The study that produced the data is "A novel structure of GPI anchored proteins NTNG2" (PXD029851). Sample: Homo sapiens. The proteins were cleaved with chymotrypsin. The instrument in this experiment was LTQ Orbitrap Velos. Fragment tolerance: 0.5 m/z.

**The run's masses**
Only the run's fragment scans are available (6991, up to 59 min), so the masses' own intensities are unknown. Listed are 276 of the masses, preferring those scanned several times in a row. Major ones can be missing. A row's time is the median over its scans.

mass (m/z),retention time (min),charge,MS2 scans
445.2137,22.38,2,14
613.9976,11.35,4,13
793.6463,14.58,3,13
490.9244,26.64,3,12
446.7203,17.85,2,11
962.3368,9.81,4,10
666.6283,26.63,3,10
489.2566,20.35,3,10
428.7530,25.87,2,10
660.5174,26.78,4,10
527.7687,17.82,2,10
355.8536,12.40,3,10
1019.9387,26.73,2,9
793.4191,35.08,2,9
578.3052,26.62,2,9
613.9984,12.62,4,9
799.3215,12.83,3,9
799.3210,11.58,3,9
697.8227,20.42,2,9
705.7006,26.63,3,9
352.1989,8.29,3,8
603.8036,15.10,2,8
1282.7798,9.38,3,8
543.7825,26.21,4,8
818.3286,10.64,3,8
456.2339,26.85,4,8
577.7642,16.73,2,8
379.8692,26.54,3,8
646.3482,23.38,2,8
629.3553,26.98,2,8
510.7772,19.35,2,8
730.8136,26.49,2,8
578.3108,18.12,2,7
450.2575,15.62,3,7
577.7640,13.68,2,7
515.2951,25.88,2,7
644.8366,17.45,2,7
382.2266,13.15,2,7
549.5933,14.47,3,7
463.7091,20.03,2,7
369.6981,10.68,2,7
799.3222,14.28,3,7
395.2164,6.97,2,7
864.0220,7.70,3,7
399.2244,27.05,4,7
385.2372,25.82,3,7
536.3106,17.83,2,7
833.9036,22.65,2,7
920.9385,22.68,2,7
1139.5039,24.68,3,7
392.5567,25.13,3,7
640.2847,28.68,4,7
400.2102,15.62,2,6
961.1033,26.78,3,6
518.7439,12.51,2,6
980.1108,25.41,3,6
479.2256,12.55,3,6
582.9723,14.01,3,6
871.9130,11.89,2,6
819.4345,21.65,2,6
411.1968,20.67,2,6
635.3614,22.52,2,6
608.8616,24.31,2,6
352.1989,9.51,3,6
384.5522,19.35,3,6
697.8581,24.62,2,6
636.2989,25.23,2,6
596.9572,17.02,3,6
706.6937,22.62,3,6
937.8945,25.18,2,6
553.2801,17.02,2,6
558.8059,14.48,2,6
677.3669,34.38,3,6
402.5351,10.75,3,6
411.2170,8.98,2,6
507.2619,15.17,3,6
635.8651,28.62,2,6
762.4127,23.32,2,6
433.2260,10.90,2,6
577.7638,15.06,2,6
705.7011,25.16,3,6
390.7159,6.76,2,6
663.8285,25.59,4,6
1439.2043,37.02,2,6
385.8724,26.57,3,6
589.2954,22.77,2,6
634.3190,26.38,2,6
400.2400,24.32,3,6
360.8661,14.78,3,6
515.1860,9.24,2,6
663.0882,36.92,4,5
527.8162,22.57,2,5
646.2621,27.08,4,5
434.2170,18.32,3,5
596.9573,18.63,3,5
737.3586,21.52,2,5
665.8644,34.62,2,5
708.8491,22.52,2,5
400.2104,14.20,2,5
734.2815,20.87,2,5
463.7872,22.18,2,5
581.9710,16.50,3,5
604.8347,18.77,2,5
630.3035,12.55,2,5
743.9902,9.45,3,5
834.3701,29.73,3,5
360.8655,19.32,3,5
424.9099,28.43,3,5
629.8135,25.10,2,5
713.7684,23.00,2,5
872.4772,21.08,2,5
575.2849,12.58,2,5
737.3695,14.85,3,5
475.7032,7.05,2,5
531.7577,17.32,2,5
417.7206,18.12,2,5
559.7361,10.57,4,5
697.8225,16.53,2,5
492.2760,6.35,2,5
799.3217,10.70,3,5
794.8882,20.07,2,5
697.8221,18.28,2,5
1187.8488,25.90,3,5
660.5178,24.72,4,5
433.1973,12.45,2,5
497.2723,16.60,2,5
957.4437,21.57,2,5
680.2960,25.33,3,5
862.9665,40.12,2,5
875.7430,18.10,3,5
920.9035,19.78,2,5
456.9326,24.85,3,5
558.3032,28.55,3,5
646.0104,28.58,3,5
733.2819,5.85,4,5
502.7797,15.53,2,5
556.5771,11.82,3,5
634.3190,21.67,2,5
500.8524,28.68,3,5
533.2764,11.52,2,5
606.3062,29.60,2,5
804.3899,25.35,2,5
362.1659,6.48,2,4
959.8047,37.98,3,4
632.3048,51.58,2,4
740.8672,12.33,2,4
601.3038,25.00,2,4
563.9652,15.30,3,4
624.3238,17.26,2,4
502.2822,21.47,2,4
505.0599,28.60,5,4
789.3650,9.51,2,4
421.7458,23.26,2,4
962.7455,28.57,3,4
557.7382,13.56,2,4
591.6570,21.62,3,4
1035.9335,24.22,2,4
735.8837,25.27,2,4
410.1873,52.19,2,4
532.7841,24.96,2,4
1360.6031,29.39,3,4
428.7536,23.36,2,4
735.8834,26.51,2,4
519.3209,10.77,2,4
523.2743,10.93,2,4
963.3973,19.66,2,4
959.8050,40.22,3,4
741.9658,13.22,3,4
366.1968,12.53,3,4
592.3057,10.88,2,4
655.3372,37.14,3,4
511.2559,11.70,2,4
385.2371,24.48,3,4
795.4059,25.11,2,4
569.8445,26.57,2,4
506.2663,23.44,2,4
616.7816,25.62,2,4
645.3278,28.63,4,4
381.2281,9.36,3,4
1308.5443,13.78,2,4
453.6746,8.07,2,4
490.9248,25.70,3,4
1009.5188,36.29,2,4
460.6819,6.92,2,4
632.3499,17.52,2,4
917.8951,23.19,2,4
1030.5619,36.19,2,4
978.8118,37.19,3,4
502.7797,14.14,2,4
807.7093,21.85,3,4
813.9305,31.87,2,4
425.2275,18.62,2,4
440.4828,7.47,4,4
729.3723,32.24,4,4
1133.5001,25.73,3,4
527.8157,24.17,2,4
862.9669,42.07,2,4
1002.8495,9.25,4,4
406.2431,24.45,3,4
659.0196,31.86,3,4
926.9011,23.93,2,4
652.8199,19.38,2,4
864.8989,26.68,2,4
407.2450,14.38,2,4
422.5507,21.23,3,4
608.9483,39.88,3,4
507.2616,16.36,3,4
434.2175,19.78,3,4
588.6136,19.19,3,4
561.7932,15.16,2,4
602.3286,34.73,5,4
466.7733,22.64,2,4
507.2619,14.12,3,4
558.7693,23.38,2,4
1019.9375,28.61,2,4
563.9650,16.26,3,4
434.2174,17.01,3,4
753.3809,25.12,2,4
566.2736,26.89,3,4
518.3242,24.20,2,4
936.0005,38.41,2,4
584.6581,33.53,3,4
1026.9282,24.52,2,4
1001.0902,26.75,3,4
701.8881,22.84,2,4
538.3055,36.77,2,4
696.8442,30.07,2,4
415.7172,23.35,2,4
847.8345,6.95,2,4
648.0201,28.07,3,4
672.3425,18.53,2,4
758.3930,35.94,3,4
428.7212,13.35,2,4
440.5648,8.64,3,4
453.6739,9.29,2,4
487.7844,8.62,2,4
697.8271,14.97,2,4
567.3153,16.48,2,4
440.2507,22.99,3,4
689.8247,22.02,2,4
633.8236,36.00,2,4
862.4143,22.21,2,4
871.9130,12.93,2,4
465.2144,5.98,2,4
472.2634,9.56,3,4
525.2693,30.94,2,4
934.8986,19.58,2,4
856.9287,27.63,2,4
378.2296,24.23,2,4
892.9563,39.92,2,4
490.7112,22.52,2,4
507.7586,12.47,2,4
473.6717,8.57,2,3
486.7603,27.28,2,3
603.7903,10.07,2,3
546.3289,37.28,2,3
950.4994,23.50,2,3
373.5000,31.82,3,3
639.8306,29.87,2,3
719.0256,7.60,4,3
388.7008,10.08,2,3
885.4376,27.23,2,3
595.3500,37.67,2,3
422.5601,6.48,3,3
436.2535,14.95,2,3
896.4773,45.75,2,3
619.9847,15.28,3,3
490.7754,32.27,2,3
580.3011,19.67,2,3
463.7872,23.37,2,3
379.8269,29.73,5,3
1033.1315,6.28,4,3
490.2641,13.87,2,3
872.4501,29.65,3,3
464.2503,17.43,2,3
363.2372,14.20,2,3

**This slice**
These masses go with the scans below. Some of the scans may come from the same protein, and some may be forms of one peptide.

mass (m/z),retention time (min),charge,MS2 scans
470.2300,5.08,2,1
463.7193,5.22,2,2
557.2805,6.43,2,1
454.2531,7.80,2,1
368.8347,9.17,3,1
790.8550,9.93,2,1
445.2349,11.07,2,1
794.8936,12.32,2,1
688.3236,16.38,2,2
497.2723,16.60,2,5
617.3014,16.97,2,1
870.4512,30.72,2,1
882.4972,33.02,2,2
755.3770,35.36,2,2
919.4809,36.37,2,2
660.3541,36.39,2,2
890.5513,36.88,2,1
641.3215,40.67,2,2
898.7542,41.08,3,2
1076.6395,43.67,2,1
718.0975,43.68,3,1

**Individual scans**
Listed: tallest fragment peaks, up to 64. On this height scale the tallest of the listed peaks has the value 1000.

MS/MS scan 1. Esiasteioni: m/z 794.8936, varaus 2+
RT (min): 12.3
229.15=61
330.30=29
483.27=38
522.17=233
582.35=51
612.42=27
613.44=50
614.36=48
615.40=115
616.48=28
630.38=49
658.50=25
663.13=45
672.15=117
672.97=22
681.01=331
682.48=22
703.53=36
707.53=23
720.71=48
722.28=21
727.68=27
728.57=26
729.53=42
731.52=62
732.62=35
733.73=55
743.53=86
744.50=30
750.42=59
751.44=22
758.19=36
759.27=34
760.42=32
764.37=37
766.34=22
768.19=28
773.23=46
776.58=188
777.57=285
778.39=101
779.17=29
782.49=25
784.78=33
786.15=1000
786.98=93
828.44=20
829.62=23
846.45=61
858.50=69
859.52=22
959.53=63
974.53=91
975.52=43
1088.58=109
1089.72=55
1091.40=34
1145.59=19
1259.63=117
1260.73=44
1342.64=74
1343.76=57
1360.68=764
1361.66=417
Peak identities: 786.15: prec-H2O^2 | 1360.68: b13 | 1361.66: b13 13C | 681.01: b13^2 | 1259.63: b12 | 615.40: b6 | 1088.58: b10 | 974.53: y9 | 743.53: b7 | 1342.64: b13-H2O | 858.50: b8 | 959.53: b9 | 731.52: y7 | 846.45: y8 | 229.15: y2 | 1089.72: b10 13C | 630.38: y6 | 1260.73: b12 13C | 975.52: y9 13C | 483.27: y5-H2O | 732.62: y7 13C | 744.50: b7 13C | 330.30: y3 | 616.48: b6 13C | 612.42: y6-H2O | 859.52: b8 13C | 828.44: y8-H2O | 1145.59: b11
Best candidate: KASTNIQDTEGNTPL
Estimated probability: 99%
Lower-ranked matches: none in contention

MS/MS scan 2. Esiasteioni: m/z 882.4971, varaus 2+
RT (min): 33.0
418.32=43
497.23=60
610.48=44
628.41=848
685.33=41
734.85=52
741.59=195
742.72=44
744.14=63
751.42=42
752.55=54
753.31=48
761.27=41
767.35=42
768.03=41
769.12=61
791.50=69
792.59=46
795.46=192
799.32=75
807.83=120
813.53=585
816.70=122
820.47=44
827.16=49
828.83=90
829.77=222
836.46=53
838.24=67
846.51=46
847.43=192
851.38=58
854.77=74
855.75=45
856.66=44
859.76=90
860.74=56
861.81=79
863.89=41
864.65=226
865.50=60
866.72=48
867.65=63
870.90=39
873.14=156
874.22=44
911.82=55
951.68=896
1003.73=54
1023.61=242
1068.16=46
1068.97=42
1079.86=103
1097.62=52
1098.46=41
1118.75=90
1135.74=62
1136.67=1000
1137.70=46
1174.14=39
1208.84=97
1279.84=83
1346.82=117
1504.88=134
Peak identities: 1136.67: b12 | 951.68: y9 | 628.41: y6 | 813.53: b9 | 1023.61: b11 | 741.59: y7 | 795.46: b9-H2O | 1504.88: b16 | 1346.82: b14 | 1079.86: y11 | 1208.84: y12 | 1118.75: b12-H2O | 1279.84: y13 | 854.77: y8 | 1137.70: b12 13C | 855.75: y8 13C | 742.72: y7 13C | 610.48: y6-H2O | 418.32: y4 | 685.33: b7
Best candidate: VQGTVAEGAPIIPISAQL
Estimated probability: 99%
Lower-ranked matches: none in contention

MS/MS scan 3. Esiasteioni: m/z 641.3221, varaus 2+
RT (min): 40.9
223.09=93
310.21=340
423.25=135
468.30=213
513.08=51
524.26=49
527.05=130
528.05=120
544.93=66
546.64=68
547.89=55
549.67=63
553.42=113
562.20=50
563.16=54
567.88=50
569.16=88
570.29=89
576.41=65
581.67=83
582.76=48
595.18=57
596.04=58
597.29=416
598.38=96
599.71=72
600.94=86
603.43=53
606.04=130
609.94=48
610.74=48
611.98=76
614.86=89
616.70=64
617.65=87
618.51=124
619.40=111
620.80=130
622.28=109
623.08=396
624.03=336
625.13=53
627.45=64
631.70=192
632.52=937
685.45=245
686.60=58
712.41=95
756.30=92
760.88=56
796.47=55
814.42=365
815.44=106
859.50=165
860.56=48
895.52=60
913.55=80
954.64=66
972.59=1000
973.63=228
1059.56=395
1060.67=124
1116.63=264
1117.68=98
Peak identities: 972.59: b9 | 632.52: prec-H2O^2 | 597.29: b6 | 1059.56: b10 | 814.42: y7 | 310.21: y3 | 1116.63: b11 | 685.45: y6 | 973.63: b9 13C | 468.30: b5 | 859.50: b8 | 423.25: y4 | 1060.67: b10 13C | 815.44: y7 13C | 1117.68: b11 13C | 598.38: b6 13C | 712.41: b7 | 223.09: y2 | 570.29: y5 | 913.55: y8 | 954.64: b9-H2O | 895.52: y8-H2O | 686.60: y6 13C | 796.47: y7-H2O | 860.56: b8 13C
Best candidate: TGPLVEDFLSGF
Estimated probability: 99%
Lower-ranked matches: none in contention

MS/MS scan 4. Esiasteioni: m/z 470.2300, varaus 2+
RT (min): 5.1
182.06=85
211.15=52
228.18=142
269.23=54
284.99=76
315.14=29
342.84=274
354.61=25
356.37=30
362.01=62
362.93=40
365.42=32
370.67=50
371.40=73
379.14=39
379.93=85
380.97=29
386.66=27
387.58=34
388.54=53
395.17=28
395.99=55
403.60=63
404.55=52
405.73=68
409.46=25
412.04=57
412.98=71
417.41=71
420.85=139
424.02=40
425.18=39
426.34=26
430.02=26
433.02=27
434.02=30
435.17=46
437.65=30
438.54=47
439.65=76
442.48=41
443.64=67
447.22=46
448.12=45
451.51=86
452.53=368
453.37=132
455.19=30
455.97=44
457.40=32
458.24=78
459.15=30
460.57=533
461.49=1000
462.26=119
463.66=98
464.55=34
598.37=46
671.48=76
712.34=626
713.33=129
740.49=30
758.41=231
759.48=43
Peak identities: 461.49: prec-H2O^2 | 712.34: y6 | 758.41: b7 | 228.18: b2 | 420.85: y7^2 | 713.33: y6 13C | 182.06: y1 | 379.93: b7^2 | 269.23: y2 | 211.15: b2-NH3 | 598.37: y5 | 759.48: b7 13C | 740.49: b7-H2O
Best candidate: VQNKNSSY
Estimated probability: 99%
Lower-ranked matches: none in contention

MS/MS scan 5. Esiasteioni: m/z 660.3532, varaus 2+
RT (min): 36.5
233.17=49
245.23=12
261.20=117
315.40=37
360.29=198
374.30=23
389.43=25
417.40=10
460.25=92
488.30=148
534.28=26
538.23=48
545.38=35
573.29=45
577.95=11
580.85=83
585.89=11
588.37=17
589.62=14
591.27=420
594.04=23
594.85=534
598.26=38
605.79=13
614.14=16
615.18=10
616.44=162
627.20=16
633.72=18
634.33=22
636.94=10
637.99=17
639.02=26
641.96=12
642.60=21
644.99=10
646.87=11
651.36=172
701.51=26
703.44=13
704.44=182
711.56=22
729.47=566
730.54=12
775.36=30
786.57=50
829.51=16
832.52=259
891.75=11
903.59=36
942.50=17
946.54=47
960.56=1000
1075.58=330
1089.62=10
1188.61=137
Peak identities: 960.56: y10 | 729.47: b8 | 591.27: y5 | 1075.58: b11 | 832.52: y8 | 360.29: b3 | 704.44: y6 | 651.36: prec-H2O^2 | 616.44: b7 | 488.30: b5 | 1188.61: b12 | 261.20: b2 | 460.25: a5 | 786.57: b9 | 233.17: a2 | 946.54: b10 | 573.29: y5-H2O | 598.26: b7-H2O | 903.59: y9 | 545.38: b6 | 775.36: y7 | 701.51: a8 | 534.28: y4 | 389.43: a4 | 374.30: y3 | 711.56: b8-H2O | 245.23: y2 | 730.54: b8 13C
Best candidate: FLVGAGAIGC[Carbamidomethyl]ELL
Estimated probability: 99%
Lower-ranked matches: none in contention

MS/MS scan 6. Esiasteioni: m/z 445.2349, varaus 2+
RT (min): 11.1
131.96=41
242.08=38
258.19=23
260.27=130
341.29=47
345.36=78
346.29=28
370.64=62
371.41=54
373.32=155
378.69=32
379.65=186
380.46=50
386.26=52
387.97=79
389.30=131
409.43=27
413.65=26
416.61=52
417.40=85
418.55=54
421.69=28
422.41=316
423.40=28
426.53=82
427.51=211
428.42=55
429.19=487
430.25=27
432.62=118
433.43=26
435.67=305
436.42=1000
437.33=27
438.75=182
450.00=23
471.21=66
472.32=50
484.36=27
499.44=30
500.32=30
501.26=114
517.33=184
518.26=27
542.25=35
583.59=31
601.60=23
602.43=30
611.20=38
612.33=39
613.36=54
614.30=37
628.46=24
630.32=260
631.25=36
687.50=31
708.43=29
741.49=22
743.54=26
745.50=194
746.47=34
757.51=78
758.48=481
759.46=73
Peak identities: 436.42: prec-H2O^2 | 758.48: b7 | 630.32: b6 | 745.50: y6 | 379.65: b7^2 | 517.33: y4 | 373.32: b4 or y6^2 | 389.30: y3 | 260.27: y2 | 501.26: b5 | 759.46: b7 13C | 612.33: b6-H2O | 242.08: b3-H2O | 631.25: b6 13C | 746.47: y6 13C | 500.32: y4-NH3 | 499.44: y4-H2O | 518.26: y4 13C | 484.36: b5-NH3 | 741.49: b7-NH3
Best candidate: GSDLQEKL
Estimated probability: 99%
Lower-ranked matches: none in contention

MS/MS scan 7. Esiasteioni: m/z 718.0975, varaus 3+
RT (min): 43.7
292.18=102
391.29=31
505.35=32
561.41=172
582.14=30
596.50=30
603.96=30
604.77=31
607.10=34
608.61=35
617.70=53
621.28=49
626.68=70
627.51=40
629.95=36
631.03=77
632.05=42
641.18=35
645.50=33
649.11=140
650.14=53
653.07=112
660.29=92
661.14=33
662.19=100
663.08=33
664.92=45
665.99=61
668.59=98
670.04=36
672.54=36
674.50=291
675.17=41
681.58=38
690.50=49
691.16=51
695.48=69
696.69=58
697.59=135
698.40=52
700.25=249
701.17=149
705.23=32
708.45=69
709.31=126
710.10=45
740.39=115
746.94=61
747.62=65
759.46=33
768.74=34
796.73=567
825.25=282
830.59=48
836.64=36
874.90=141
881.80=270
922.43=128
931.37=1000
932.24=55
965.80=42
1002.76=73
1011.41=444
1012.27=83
Peak identities: 931.37: b20^2 | 796.73: b17^2 | 1011.41: b21^2 | 825.25: b18^2 | 881.80: b19^2 | 561.41: y5 | 697.59: b15^2 | 922.43: b20-H2O^2 | 653.07: b14-H2O^2 | 292.18: y2 | 662.19: b14^2 | 660.29: y6 | 830.59: y8 | 661.14: y6 13C | 759.46: y7 | 391.29: y3 | 596.50: b6
Best candidate: IAGKIIPAIATTTAAVVGLVC[Carbamidomethyl]L
Estimated probability: 99%
Lower-ranked matches: none in contention

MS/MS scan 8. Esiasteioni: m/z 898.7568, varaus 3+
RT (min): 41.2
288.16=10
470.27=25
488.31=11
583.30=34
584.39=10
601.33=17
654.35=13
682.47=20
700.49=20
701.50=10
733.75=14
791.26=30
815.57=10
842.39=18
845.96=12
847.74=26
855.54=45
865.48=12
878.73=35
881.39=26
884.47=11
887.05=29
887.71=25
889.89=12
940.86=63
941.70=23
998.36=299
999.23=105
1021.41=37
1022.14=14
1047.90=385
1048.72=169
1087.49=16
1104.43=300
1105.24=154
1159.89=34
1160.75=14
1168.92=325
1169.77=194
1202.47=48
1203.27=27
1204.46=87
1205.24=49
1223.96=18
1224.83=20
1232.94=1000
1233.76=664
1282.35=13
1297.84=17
Peak identities: 1232.94: y22^2 | 1047.90: y18^2 | 1168.92: y20^2 | 1104.43: y19^2 | 998.36: y17^2 | 1204.46: y21^2 | 940.86: y16^2 | 1202.47: b22^2 | 1021.41: b19^2 | 583.30: b6-H2O | 791.26: y13^2 | 470.27: b5-H2O | 584.39: b6-H2O 13C
Best candidate: TEGAELVDSVLDVVRKEAESC[Carbamidomethyl]DC[Carbamidomethyl]L
Estimated probability: 99%
Lower-ranked matches: none in contention

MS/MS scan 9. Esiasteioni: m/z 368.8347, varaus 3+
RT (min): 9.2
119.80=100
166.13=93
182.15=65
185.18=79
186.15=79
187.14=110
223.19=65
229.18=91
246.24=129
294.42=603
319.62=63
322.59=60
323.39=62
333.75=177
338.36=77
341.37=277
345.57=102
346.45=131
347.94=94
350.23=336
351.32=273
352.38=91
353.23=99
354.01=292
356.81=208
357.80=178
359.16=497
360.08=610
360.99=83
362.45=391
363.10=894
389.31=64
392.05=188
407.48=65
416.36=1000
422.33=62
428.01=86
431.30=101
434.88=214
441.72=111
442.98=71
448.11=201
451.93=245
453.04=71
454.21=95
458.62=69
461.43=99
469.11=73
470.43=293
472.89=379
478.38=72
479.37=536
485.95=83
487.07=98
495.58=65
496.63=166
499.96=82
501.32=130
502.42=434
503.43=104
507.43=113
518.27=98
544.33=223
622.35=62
Peak identities: 416.36: y7^2 | 363.10: prec-H2O^3 | 360.08: y3 | 294.42: y5^2 | 359.16: y6^2 | 472.89: y8^2 | 470.43: b8^2 | 441.72: b7^2 | 518.27: b4 | 166.13: y1 | 360.99: y3 13C | 223.19: y2 | 389.31: b3
Best candidate: C[Carbamidomethyl]LDEARHGF
Estimated probability: 99%
Lower-ranked matches: none in contention

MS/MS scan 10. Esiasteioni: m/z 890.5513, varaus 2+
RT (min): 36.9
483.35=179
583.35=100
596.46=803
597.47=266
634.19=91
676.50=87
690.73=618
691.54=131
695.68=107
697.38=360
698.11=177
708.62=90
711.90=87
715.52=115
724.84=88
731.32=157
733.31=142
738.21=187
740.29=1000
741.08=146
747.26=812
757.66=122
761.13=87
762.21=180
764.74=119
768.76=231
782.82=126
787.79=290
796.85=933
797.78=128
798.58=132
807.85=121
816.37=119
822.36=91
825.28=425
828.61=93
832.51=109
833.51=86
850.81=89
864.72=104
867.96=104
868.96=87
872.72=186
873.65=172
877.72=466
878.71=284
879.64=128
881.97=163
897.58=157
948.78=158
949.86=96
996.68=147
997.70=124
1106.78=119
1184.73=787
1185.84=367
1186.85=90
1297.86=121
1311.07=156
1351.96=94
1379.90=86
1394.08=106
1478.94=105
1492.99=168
Compared with scan 7, the neutral mass is about 372.18 Da lighter. Shared peaks include scan 7's b6, b15^2 and b17^2.
Peak identities: 796.85: b17^2 | 747.26: b16^2 | 596.46: b6 | 1184.73: y13 | 877.72: b9 | 825.28: b18^2 or y18-H2O^2 | 1185.84: y13 13C | 697.38: b15^2 | 878.71: b9 13C | 597.47: b6 13C | 483.35: b5 | 1492.99: b16 | 948.78: b10 | 798.58: y17^2 | 1297.86: y14 | 832.51: y9 | 949.86: b10 13C | 676.50: b7-NH3
Best candidate: IAGKIIPAIATTTAAVVGL
Estimated probability: 99%
Lower-ranked matches: none in contention

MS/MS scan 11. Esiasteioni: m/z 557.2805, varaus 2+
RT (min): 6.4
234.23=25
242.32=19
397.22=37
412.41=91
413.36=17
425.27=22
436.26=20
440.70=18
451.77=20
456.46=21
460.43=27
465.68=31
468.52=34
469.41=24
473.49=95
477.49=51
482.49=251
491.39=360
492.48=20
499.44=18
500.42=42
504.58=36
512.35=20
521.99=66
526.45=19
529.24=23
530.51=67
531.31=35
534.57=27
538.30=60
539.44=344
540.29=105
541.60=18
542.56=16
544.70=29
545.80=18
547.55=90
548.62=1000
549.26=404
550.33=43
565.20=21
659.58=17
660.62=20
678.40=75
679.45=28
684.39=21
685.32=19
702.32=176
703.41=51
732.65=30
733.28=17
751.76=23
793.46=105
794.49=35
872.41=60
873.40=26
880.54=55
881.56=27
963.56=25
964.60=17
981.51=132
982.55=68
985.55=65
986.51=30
Peak identities: -
Best candidate: unknown

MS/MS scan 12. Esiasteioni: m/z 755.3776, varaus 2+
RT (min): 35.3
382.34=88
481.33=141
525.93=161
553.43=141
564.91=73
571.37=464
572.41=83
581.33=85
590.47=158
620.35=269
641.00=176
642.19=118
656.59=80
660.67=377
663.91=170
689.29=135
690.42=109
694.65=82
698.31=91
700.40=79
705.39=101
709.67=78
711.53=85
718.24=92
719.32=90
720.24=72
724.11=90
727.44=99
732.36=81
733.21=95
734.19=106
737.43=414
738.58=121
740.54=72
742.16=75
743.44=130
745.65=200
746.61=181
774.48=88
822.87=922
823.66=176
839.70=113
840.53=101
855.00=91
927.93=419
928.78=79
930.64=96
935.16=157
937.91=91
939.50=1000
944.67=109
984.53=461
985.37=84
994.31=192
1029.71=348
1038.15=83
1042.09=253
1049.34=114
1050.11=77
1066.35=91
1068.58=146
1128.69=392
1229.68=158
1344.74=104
Peak identities: 939.50: y8 | 571.37: b6 | 1128.69: b11 | 1029.71: b10 | 1229.68: b12 | 1068.58: y9 | 553.43: b6-H2O | 481.33: y4 | 1344.74: b13 | 727.44: y6 | 930.64: b9 | 382.34: y3 | 572.41: b6 13C
Best candidate: VASLAEPDFVVTDF
Estimated probability: 99%
Lower-ranked matches: none in contention

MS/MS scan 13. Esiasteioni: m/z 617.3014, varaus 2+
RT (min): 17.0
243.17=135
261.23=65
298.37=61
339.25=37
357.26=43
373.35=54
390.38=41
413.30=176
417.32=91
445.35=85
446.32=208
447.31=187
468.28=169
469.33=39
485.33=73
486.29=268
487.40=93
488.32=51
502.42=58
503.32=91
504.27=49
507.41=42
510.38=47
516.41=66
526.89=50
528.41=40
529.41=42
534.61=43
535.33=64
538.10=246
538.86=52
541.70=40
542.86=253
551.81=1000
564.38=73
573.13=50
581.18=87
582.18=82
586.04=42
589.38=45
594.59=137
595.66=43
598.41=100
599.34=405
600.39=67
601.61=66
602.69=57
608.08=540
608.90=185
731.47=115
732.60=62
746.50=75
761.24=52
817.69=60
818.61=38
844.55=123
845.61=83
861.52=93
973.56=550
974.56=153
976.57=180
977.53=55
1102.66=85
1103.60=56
Peak identities: 551.81: b10^2 | 973.56: b9 | 608.08: prec-H2O^2 | 486.29: y4-NH3 | 976.57: y8 | 974.56: b9 13C | 844.55: b8 | 731.47: b7 | 861.52: y7 | 487.40: y4-NH3 13C | 503.32: y4 | 1102.66: b10 | 845.61: b8 13C | 746.50: y6 | 485.33: y4-H2O | 261.23: y2 | 732.60: b7 13C | 1103.60: b10 13C | 977.53: y8 13C | 373.35: b4 | 488.32: b5 | 390.38: y3
Best candidate: ASVDDSRLEEL
Estimated probability: 99%
Lower-ranked matches: none in contention

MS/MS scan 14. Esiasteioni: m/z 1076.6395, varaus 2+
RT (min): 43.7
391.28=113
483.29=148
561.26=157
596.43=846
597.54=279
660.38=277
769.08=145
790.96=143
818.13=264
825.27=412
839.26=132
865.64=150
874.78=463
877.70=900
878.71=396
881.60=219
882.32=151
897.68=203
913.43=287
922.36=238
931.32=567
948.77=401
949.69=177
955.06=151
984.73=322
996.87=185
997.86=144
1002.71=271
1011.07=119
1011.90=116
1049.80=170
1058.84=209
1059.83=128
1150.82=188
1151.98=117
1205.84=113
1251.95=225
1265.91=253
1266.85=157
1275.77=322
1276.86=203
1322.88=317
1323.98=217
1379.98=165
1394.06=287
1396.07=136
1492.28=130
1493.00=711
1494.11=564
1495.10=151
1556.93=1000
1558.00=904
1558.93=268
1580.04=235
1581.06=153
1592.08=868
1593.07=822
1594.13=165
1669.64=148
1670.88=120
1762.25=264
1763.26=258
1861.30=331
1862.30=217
The same neutral mass as scan 7, in a different charge state and at about the same time. Recurring here: scan 7's b6, b18^2, b19^2, b20^2, y3, y5 and y6.
Peak identities: 1556.93: y16 | 1558.00: y16 13C | 877.70: b9 | 1592.08: b17 | 596.43: b6 | 1593.07: b17 13C | 1493.00: b16 | 931.32: b20^2 | 1494.11: b16 13C | 825.27: b18^2 | 948.77: b10 | 878.71: b9 13C | 1861.30: b20 | 1275.77: y13 | 984.73: y20^2 | 1322.88: b14 | 1394.06: b15 | 597.54: b6 13C | 660.38: y6 | 1002.71: y10 | 1762.25: b19 | 1763.26: b19 13C | 1251.95: b13 | 881.60: b19^2 | 1862.30: b20 13C | 1323.98: b14 13C | 1276.86: y13 13C | 1150.82: b12 | 949.69: b10 13C | 1049.80: b11 | 561.26: y5 | 483.29: b5 | 1151.98: b12 13C | 391.28: y3
Best candidate: IAGKIIPAIATTTAAVVGLVC[Carbamidomethyl]L
Estimated probability: 99%
Lower-ranked matches: none in contention

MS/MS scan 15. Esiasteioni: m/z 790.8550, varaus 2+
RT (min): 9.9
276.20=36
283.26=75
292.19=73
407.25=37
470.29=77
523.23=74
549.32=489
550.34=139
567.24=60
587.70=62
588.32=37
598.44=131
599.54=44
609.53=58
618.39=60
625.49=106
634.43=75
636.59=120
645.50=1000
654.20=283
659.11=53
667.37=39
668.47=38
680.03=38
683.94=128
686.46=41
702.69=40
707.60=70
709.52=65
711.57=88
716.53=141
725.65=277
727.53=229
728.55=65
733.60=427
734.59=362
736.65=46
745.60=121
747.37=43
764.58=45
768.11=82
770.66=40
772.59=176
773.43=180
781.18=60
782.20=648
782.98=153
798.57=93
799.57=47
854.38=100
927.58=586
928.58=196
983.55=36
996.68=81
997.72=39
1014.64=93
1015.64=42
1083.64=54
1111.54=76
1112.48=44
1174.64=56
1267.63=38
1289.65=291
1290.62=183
Peak identities: 645.50: b11^2 | 782.20: prec-H2O^2 | 927.58: b8 | 549.32: y4-H2O | 733.60: y12^2 | 1289.65: b11 | 654.20: y5 | 725.65: b12^2 | 727.53: b6 | 928.58: b8 13C | 1290.62: b11 13C | 550.34: y4-H2O 13C | 598.44: b5 | 683.94: y11^2 | 625.49: y10-H2O^2 | 854.38: y7 | 798.57: b7 | 1014.64: b9 | 996.68: b9-H2O | 470.29: b4 | 1111.54: y9 | 634.43: y10^2 | 292.19: y2 | 709.52: b6-H2O | 728.55: b6 13C | 567.24: y4 | 1174.64: b10 | 799.57: b7 13C | 1112.48: y9 13C | 599.54: b5 13C | 1015.64: b9 13C | 1267.63: y10 | 407.25: y3 | 983.55: y8
Best candidate: DVVRKEAESC[Carbamidomethyl]DC[Carbamidomethyl]L
Estimated probability: 99%
Lower-ranked matches: none in contention

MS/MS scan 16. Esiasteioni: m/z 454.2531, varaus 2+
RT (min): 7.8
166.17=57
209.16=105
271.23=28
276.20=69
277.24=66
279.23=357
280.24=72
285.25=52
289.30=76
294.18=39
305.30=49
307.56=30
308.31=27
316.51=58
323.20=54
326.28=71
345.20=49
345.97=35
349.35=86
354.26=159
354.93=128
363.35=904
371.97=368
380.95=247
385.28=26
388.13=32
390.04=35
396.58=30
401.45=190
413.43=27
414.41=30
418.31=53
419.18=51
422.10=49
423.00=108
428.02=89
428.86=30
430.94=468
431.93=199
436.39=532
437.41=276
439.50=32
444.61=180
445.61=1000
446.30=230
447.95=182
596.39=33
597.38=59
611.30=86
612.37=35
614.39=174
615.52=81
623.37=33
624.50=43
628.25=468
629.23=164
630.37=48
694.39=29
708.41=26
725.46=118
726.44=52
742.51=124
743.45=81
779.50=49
Peak identities: 445.61: prec-H2O^2 | 371.97: b6^2 | 614.39: b5 | 742.51: b6 | 725.46: b6-NH3 | 423.00: y3 | 615.52: b5 13C | 276.20: y2-H2O | 597.38: b5-NH3 | 166.17: y1 | 726.44: b6-NH3 13C | 285.25: b2 | 779.50: y6 | 294.18: y2 | 623.37: y5 | 596.39: b5-H2O
Best candidate: KRISEQF
Estimated probability: 75%
Lower-ranked matches: none in contention

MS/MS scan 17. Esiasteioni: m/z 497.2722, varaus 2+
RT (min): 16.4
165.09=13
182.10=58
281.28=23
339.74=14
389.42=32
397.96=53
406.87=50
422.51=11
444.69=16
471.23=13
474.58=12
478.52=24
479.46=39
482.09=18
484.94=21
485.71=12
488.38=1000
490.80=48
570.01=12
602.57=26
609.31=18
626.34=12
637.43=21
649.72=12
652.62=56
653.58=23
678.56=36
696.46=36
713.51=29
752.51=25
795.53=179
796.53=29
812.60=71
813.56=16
Peak identities: 488.38: prec-H2O^2 | 795.53: b7-NH3 | 812.60: b7 | 182.10: y1 | 406.87: b7^2 | 696.46: b6-NH3 | 796.53: b7-NH3 13C | 713.51: b6 | 752.51: y6 | 281.28: y2 | 637.43: y5 | 813.56: b7 13C
Best candidate: QLDRISVY
Estimated probability: 99%
Lower-ranked matches: none in contention

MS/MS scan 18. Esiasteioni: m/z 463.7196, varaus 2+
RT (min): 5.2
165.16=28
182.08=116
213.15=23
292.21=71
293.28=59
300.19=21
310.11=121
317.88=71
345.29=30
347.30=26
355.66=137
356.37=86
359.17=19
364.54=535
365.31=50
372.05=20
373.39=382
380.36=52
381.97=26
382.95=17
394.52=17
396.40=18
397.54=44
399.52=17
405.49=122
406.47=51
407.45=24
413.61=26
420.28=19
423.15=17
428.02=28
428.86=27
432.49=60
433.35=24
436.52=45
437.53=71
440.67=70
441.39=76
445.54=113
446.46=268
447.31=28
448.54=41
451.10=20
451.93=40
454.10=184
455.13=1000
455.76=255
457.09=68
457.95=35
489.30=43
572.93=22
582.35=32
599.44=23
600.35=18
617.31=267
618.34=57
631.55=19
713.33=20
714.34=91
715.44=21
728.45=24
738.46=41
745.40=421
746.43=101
Peak identities: 455.13: prec-H2O^2 | 745.40: b7 | 373.39: b7^2 | 617.31: b6 | 310.11: y2 | 182.08: y1 | 746.43: b7 13C | 292.21: y2-H2O | 618.34: b6 13C | 489.30: b5 | 738.46: y6 | 582.35: y5 | 345.29: b3 | 599.44: b6-H2O
Best candidate: TSRGSQQY
Estimated probability: 99%
Lower-ranked matches: none in contention

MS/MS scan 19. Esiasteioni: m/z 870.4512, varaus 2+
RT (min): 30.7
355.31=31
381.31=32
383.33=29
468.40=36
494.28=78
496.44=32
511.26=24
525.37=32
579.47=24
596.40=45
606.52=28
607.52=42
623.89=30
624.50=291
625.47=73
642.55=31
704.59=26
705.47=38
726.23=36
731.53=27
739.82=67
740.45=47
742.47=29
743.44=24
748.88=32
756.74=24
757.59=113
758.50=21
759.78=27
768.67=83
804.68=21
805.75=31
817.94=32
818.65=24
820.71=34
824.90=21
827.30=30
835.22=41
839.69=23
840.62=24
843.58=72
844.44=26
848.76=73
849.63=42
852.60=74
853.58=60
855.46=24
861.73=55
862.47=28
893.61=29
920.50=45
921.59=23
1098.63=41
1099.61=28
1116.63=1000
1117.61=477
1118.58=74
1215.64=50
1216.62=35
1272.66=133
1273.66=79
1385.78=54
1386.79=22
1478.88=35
Peak identities: 1116.63: y10 | 1117.61: y10 13C | 624.50: b6 | 1272.66: y12 | 757.59: y14^2 | 768.67: b15^2 | 1273.66: y12 13C | 625.47: b6 13C | 1385.78: y13 | 1215.64: y11 | 596.40: a6 | 920.50: y8 | 607.52: b6-NH3 | 1098.63: y10-H2O | 468.40: b4 | 1216.62: y11 13C | 1478.88: b14 | 820.71: b8 | 525.37: b5 | 355.31: b3 | 606.52: b6-H2O | 921.59: y8 13C | 1386.79: y13 13C
Best candidate: LLQLGVPVNDKDDAGW
Estimated probability: 99%
Lower-ranked matches: none in contention

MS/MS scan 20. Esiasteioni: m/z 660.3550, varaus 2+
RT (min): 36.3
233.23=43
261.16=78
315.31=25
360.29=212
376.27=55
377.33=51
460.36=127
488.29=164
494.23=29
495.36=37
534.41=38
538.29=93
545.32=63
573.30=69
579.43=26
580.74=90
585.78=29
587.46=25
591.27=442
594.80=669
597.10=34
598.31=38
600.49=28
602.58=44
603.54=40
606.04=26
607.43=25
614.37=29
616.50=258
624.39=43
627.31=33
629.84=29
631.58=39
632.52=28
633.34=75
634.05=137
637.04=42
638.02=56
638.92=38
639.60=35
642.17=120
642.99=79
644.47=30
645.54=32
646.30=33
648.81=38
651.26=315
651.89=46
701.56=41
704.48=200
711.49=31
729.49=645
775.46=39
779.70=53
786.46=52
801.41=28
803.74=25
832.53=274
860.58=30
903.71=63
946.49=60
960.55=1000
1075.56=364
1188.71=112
The same precursor as scan 5 and at about the same time. Recurring here: scan 5's b11, b12, y4, y5, y6, y7, y8 and y10.
Peak identities: 960.55: y10 | 729.49: b8 | 591.27: y5 | 1075.56: b11 | 651.26: prec-H2O^2 | 832.53: y8 | 616.50: b7 | 360.29: b3 | 704.48: y6 | 488.29: b5 | 460.36: a5 | 1188.71: b12 | 261.16: b2 | 573.30: y5-H2O | 545.32: b6 | 946.49: b10 | 786.46: b9 | 233.23: a2 | 775.46: y7 | 598.31: b7-H2O | 534.41: y4 | 711.49: b8-H2O
Best candidate: FLVGAGAIGC[Carbamidomethyl]ELL
Estimated probability: 99%
Lower-ranked matches: none in contention

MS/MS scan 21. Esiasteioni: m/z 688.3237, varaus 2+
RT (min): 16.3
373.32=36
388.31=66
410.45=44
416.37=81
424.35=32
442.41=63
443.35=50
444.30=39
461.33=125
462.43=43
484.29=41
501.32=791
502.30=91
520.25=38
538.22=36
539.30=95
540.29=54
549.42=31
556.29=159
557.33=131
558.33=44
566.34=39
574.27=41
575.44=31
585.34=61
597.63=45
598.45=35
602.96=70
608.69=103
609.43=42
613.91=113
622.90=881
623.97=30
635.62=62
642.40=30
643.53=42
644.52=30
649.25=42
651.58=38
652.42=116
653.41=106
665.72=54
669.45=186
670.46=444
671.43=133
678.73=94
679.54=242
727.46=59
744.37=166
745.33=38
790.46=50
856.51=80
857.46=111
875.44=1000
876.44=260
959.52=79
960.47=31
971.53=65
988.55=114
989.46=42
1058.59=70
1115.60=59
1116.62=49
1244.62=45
Peak identities: 875.44: y8 | 622.90: b11^2 | 501.32: b4 | 876.44: y8 13C | 679.54: prec-H2O^2 | 988.55: y9 | 857.46: y8-H2O | 502.30: b4 13C | 856.51: b7 | 1058.59: b9 | 388.31: b3 | 971.53: b8 | 1115.60: b10 | 727.46: b6 | 1116.62: b10 13C | 1244.62: b11 | 649.25: y6 | 989.46: y9 13C | 484.29: b4-NH3 | 520.25: y5
Best candidate: KC[Carbamidomethyl]VLPEEDSGEL
Estimated probability: 99%
Lower-ranked matches: none in contention

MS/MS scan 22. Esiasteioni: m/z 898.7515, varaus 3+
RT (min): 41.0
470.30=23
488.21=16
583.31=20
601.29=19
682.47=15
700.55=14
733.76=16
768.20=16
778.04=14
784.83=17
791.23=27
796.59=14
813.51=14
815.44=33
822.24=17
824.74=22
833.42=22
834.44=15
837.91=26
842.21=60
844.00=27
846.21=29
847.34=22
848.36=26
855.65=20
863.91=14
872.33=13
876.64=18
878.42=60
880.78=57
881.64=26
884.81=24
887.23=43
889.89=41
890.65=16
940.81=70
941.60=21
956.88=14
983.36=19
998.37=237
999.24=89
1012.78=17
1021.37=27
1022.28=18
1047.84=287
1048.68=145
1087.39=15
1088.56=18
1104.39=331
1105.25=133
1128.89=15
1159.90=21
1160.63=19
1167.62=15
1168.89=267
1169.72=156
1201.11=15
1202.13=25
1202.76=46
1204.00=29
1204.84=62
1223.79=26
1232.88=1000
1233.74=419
The same precursor as scan 8 and at about the same time. Shared peaks include scan 8's b22^2, y17^2, y18^2, y19^2, y20^2 and y22^2.
Peak identities: 1232.88: y22^2 | 1104.39: y19^2 | 1047.84: y18^2 | 1168.89: y20^2 | 998.37: y17^2 | 815.44: b8 | 1202.13: b22^2
Best candidate: TEGAELVDSVLDVVRKEAESC[Carbamidomethyl]DC[Carbamidomethyl]L
Estimated probability: 90%
Lower-ranked matches: none in contention

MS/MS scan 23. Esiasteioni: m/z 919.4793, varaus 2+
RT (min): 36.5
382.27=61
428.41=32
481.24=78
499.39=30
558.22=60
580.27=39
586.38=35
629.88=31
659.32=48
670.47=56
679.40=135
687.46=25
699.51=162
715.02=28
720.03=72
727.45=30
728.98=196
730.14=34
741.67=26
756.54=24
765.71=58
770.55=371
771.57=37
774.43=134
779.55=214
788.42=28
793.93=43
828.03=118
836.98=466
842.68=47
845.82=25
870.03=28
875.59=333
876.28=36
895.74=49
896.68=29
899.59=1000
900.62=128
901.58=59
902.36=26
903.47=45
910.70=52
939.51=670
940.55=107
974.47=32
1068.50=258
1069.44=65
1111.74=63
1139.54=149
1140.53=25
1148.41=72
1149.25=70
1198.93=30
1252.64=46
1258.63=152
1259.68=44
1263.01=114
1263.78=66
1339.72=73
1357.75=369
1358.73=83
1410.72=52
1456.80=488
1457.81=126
Relative to scan 12, this peptide measures about 328.20 Da heavier. The peaks in common include that scan's y3, y6, y8 and y9. Shifted by that mass: that scan's b6 to 899.59 (b9 here), b9 to 1258.63 (b12 here), b10 to 1357.75 (b13 here), b11 to 1456.80 (b14 here).
Peak identities: 899.59: b9 | 939.51: y8 | 1456.80: b14 | 836.98: b16^2 | 770.55: b8 | 1357.75: b13 | 1068.50: y9 | 779.55: b15^2 | 728.98: b14^2 | 699.51: b7 | 1258.63: b12 | 1139.54: y10 | 679.40: b13^2 | 900.62: b9 13C | 1457.81: b14 13C | 828.03: b16-H2O^2 | 940.55: y8 13C | 1358.73: b13 13C | 1069.44: y9 13C | 1111.74: b11 | 382.27: y3 | 1410.72: y13 | 1252.64: y11 | 1259.68: b12 13C | 580.27: y5 | 771.57: b8 13C | 586.38: b6 | 428.41: b4 | 727.45: y6 | 499.39: b5 | 1140.53: y10 13C
Best candidate: KSLVASLAEPDFVVTDF
Estimated probability: 99%
Lower-ranked matches: none in contention

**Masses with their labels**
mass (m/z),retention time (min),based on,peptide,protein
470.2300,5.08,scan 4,VQNKNSSY,TUBB (or a close relative)
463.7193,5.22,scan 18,TSRGSQQY,TUBB (or a close relative)
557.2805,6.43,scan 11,unknown,-
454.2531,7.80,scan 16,KRISEQF (uncertain),"TUBB (or a close relative), if the peptide is right"
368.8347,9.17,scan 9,C[Carbamidomethyl]LDEARHGF,UBA1
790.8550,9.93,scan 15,DVVRKEAESC[Carbamidomethyl]DC[Carbamidomethyl]L,TUBB (or a close relative)
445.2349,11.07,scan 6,GSDLQEKL,UBA1
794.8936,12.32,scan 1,KASTNIQDTEGNTPL,PSMD10
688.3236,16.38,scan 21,KC[Carbamidomethyl]VLPEEDSGEL,STRAP
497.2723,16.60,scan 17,QLDRISVY,TUBB
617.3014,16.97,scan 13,ASVDDSRLEEL,UBA1
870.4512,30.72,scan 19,LLQLGVPVNDKDDAGW,PSMD10
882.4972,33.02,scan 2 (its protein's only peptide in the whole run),VQGTVAEGAPIIPISAQL,EIF2S3B (or a close relative) (rests on one peptide)
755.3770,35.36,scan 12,VASLAEPDFVVTDF,UBA1
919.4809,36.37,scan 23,KSLVASLAEPDFVVTDF,UBA1
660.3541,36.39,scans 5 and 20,FLVGAGAIGC[Carbamidomethyl]ELL,UBA1
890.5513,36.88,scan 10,IAGKIIPAIATTTAAVVGL,UBA1
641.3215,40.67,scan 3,TGPLVEDFLSGF,UBA1
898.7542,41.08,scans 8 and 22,TEGAELVDSVLDVVRKEAESC[Carbamidomethyl]DC[Carbamidomethyl]L,TUBB (or a close relative)
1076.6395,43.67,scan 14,IAGKIIPAIATTTAAVVGLVC[Carbamidomethyl]L,UBA1
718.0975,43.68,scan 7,IAGKIIPAIATTTAAVVGLVC[Carbamidomethyl]L,UBA1

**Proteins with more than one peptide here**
- Scans 1 and 19: 2 peptides of 26S proteasome non-ATPase regulatory subunit 10 (PSMD10, O75832). These scans cover residues 59-74 and 162-176 of its 226 residues.
- Scans 3, 5, 6, 7, 9, 10, 12, 13, 14, 20 and 23: 9 peptides of Ubiquitin-like modifier-activating enzyme 1 (UBA1, P22314). These scans cover residues 148-159, 234-242, 304-320, 459-466, 472-484, 819-829 and 886-907 of its 1058 residues.
- Scans 4, 8, 15, 17, 18 and 22: 5 peptides of Tubulin beta chain (TUBB, P07437). These scans cover residues 43-50, 107-130, 274-281 and 333-340 of its 444 residues. 4 of the peptides could also come from a close relative. Scan 16 may belong here too.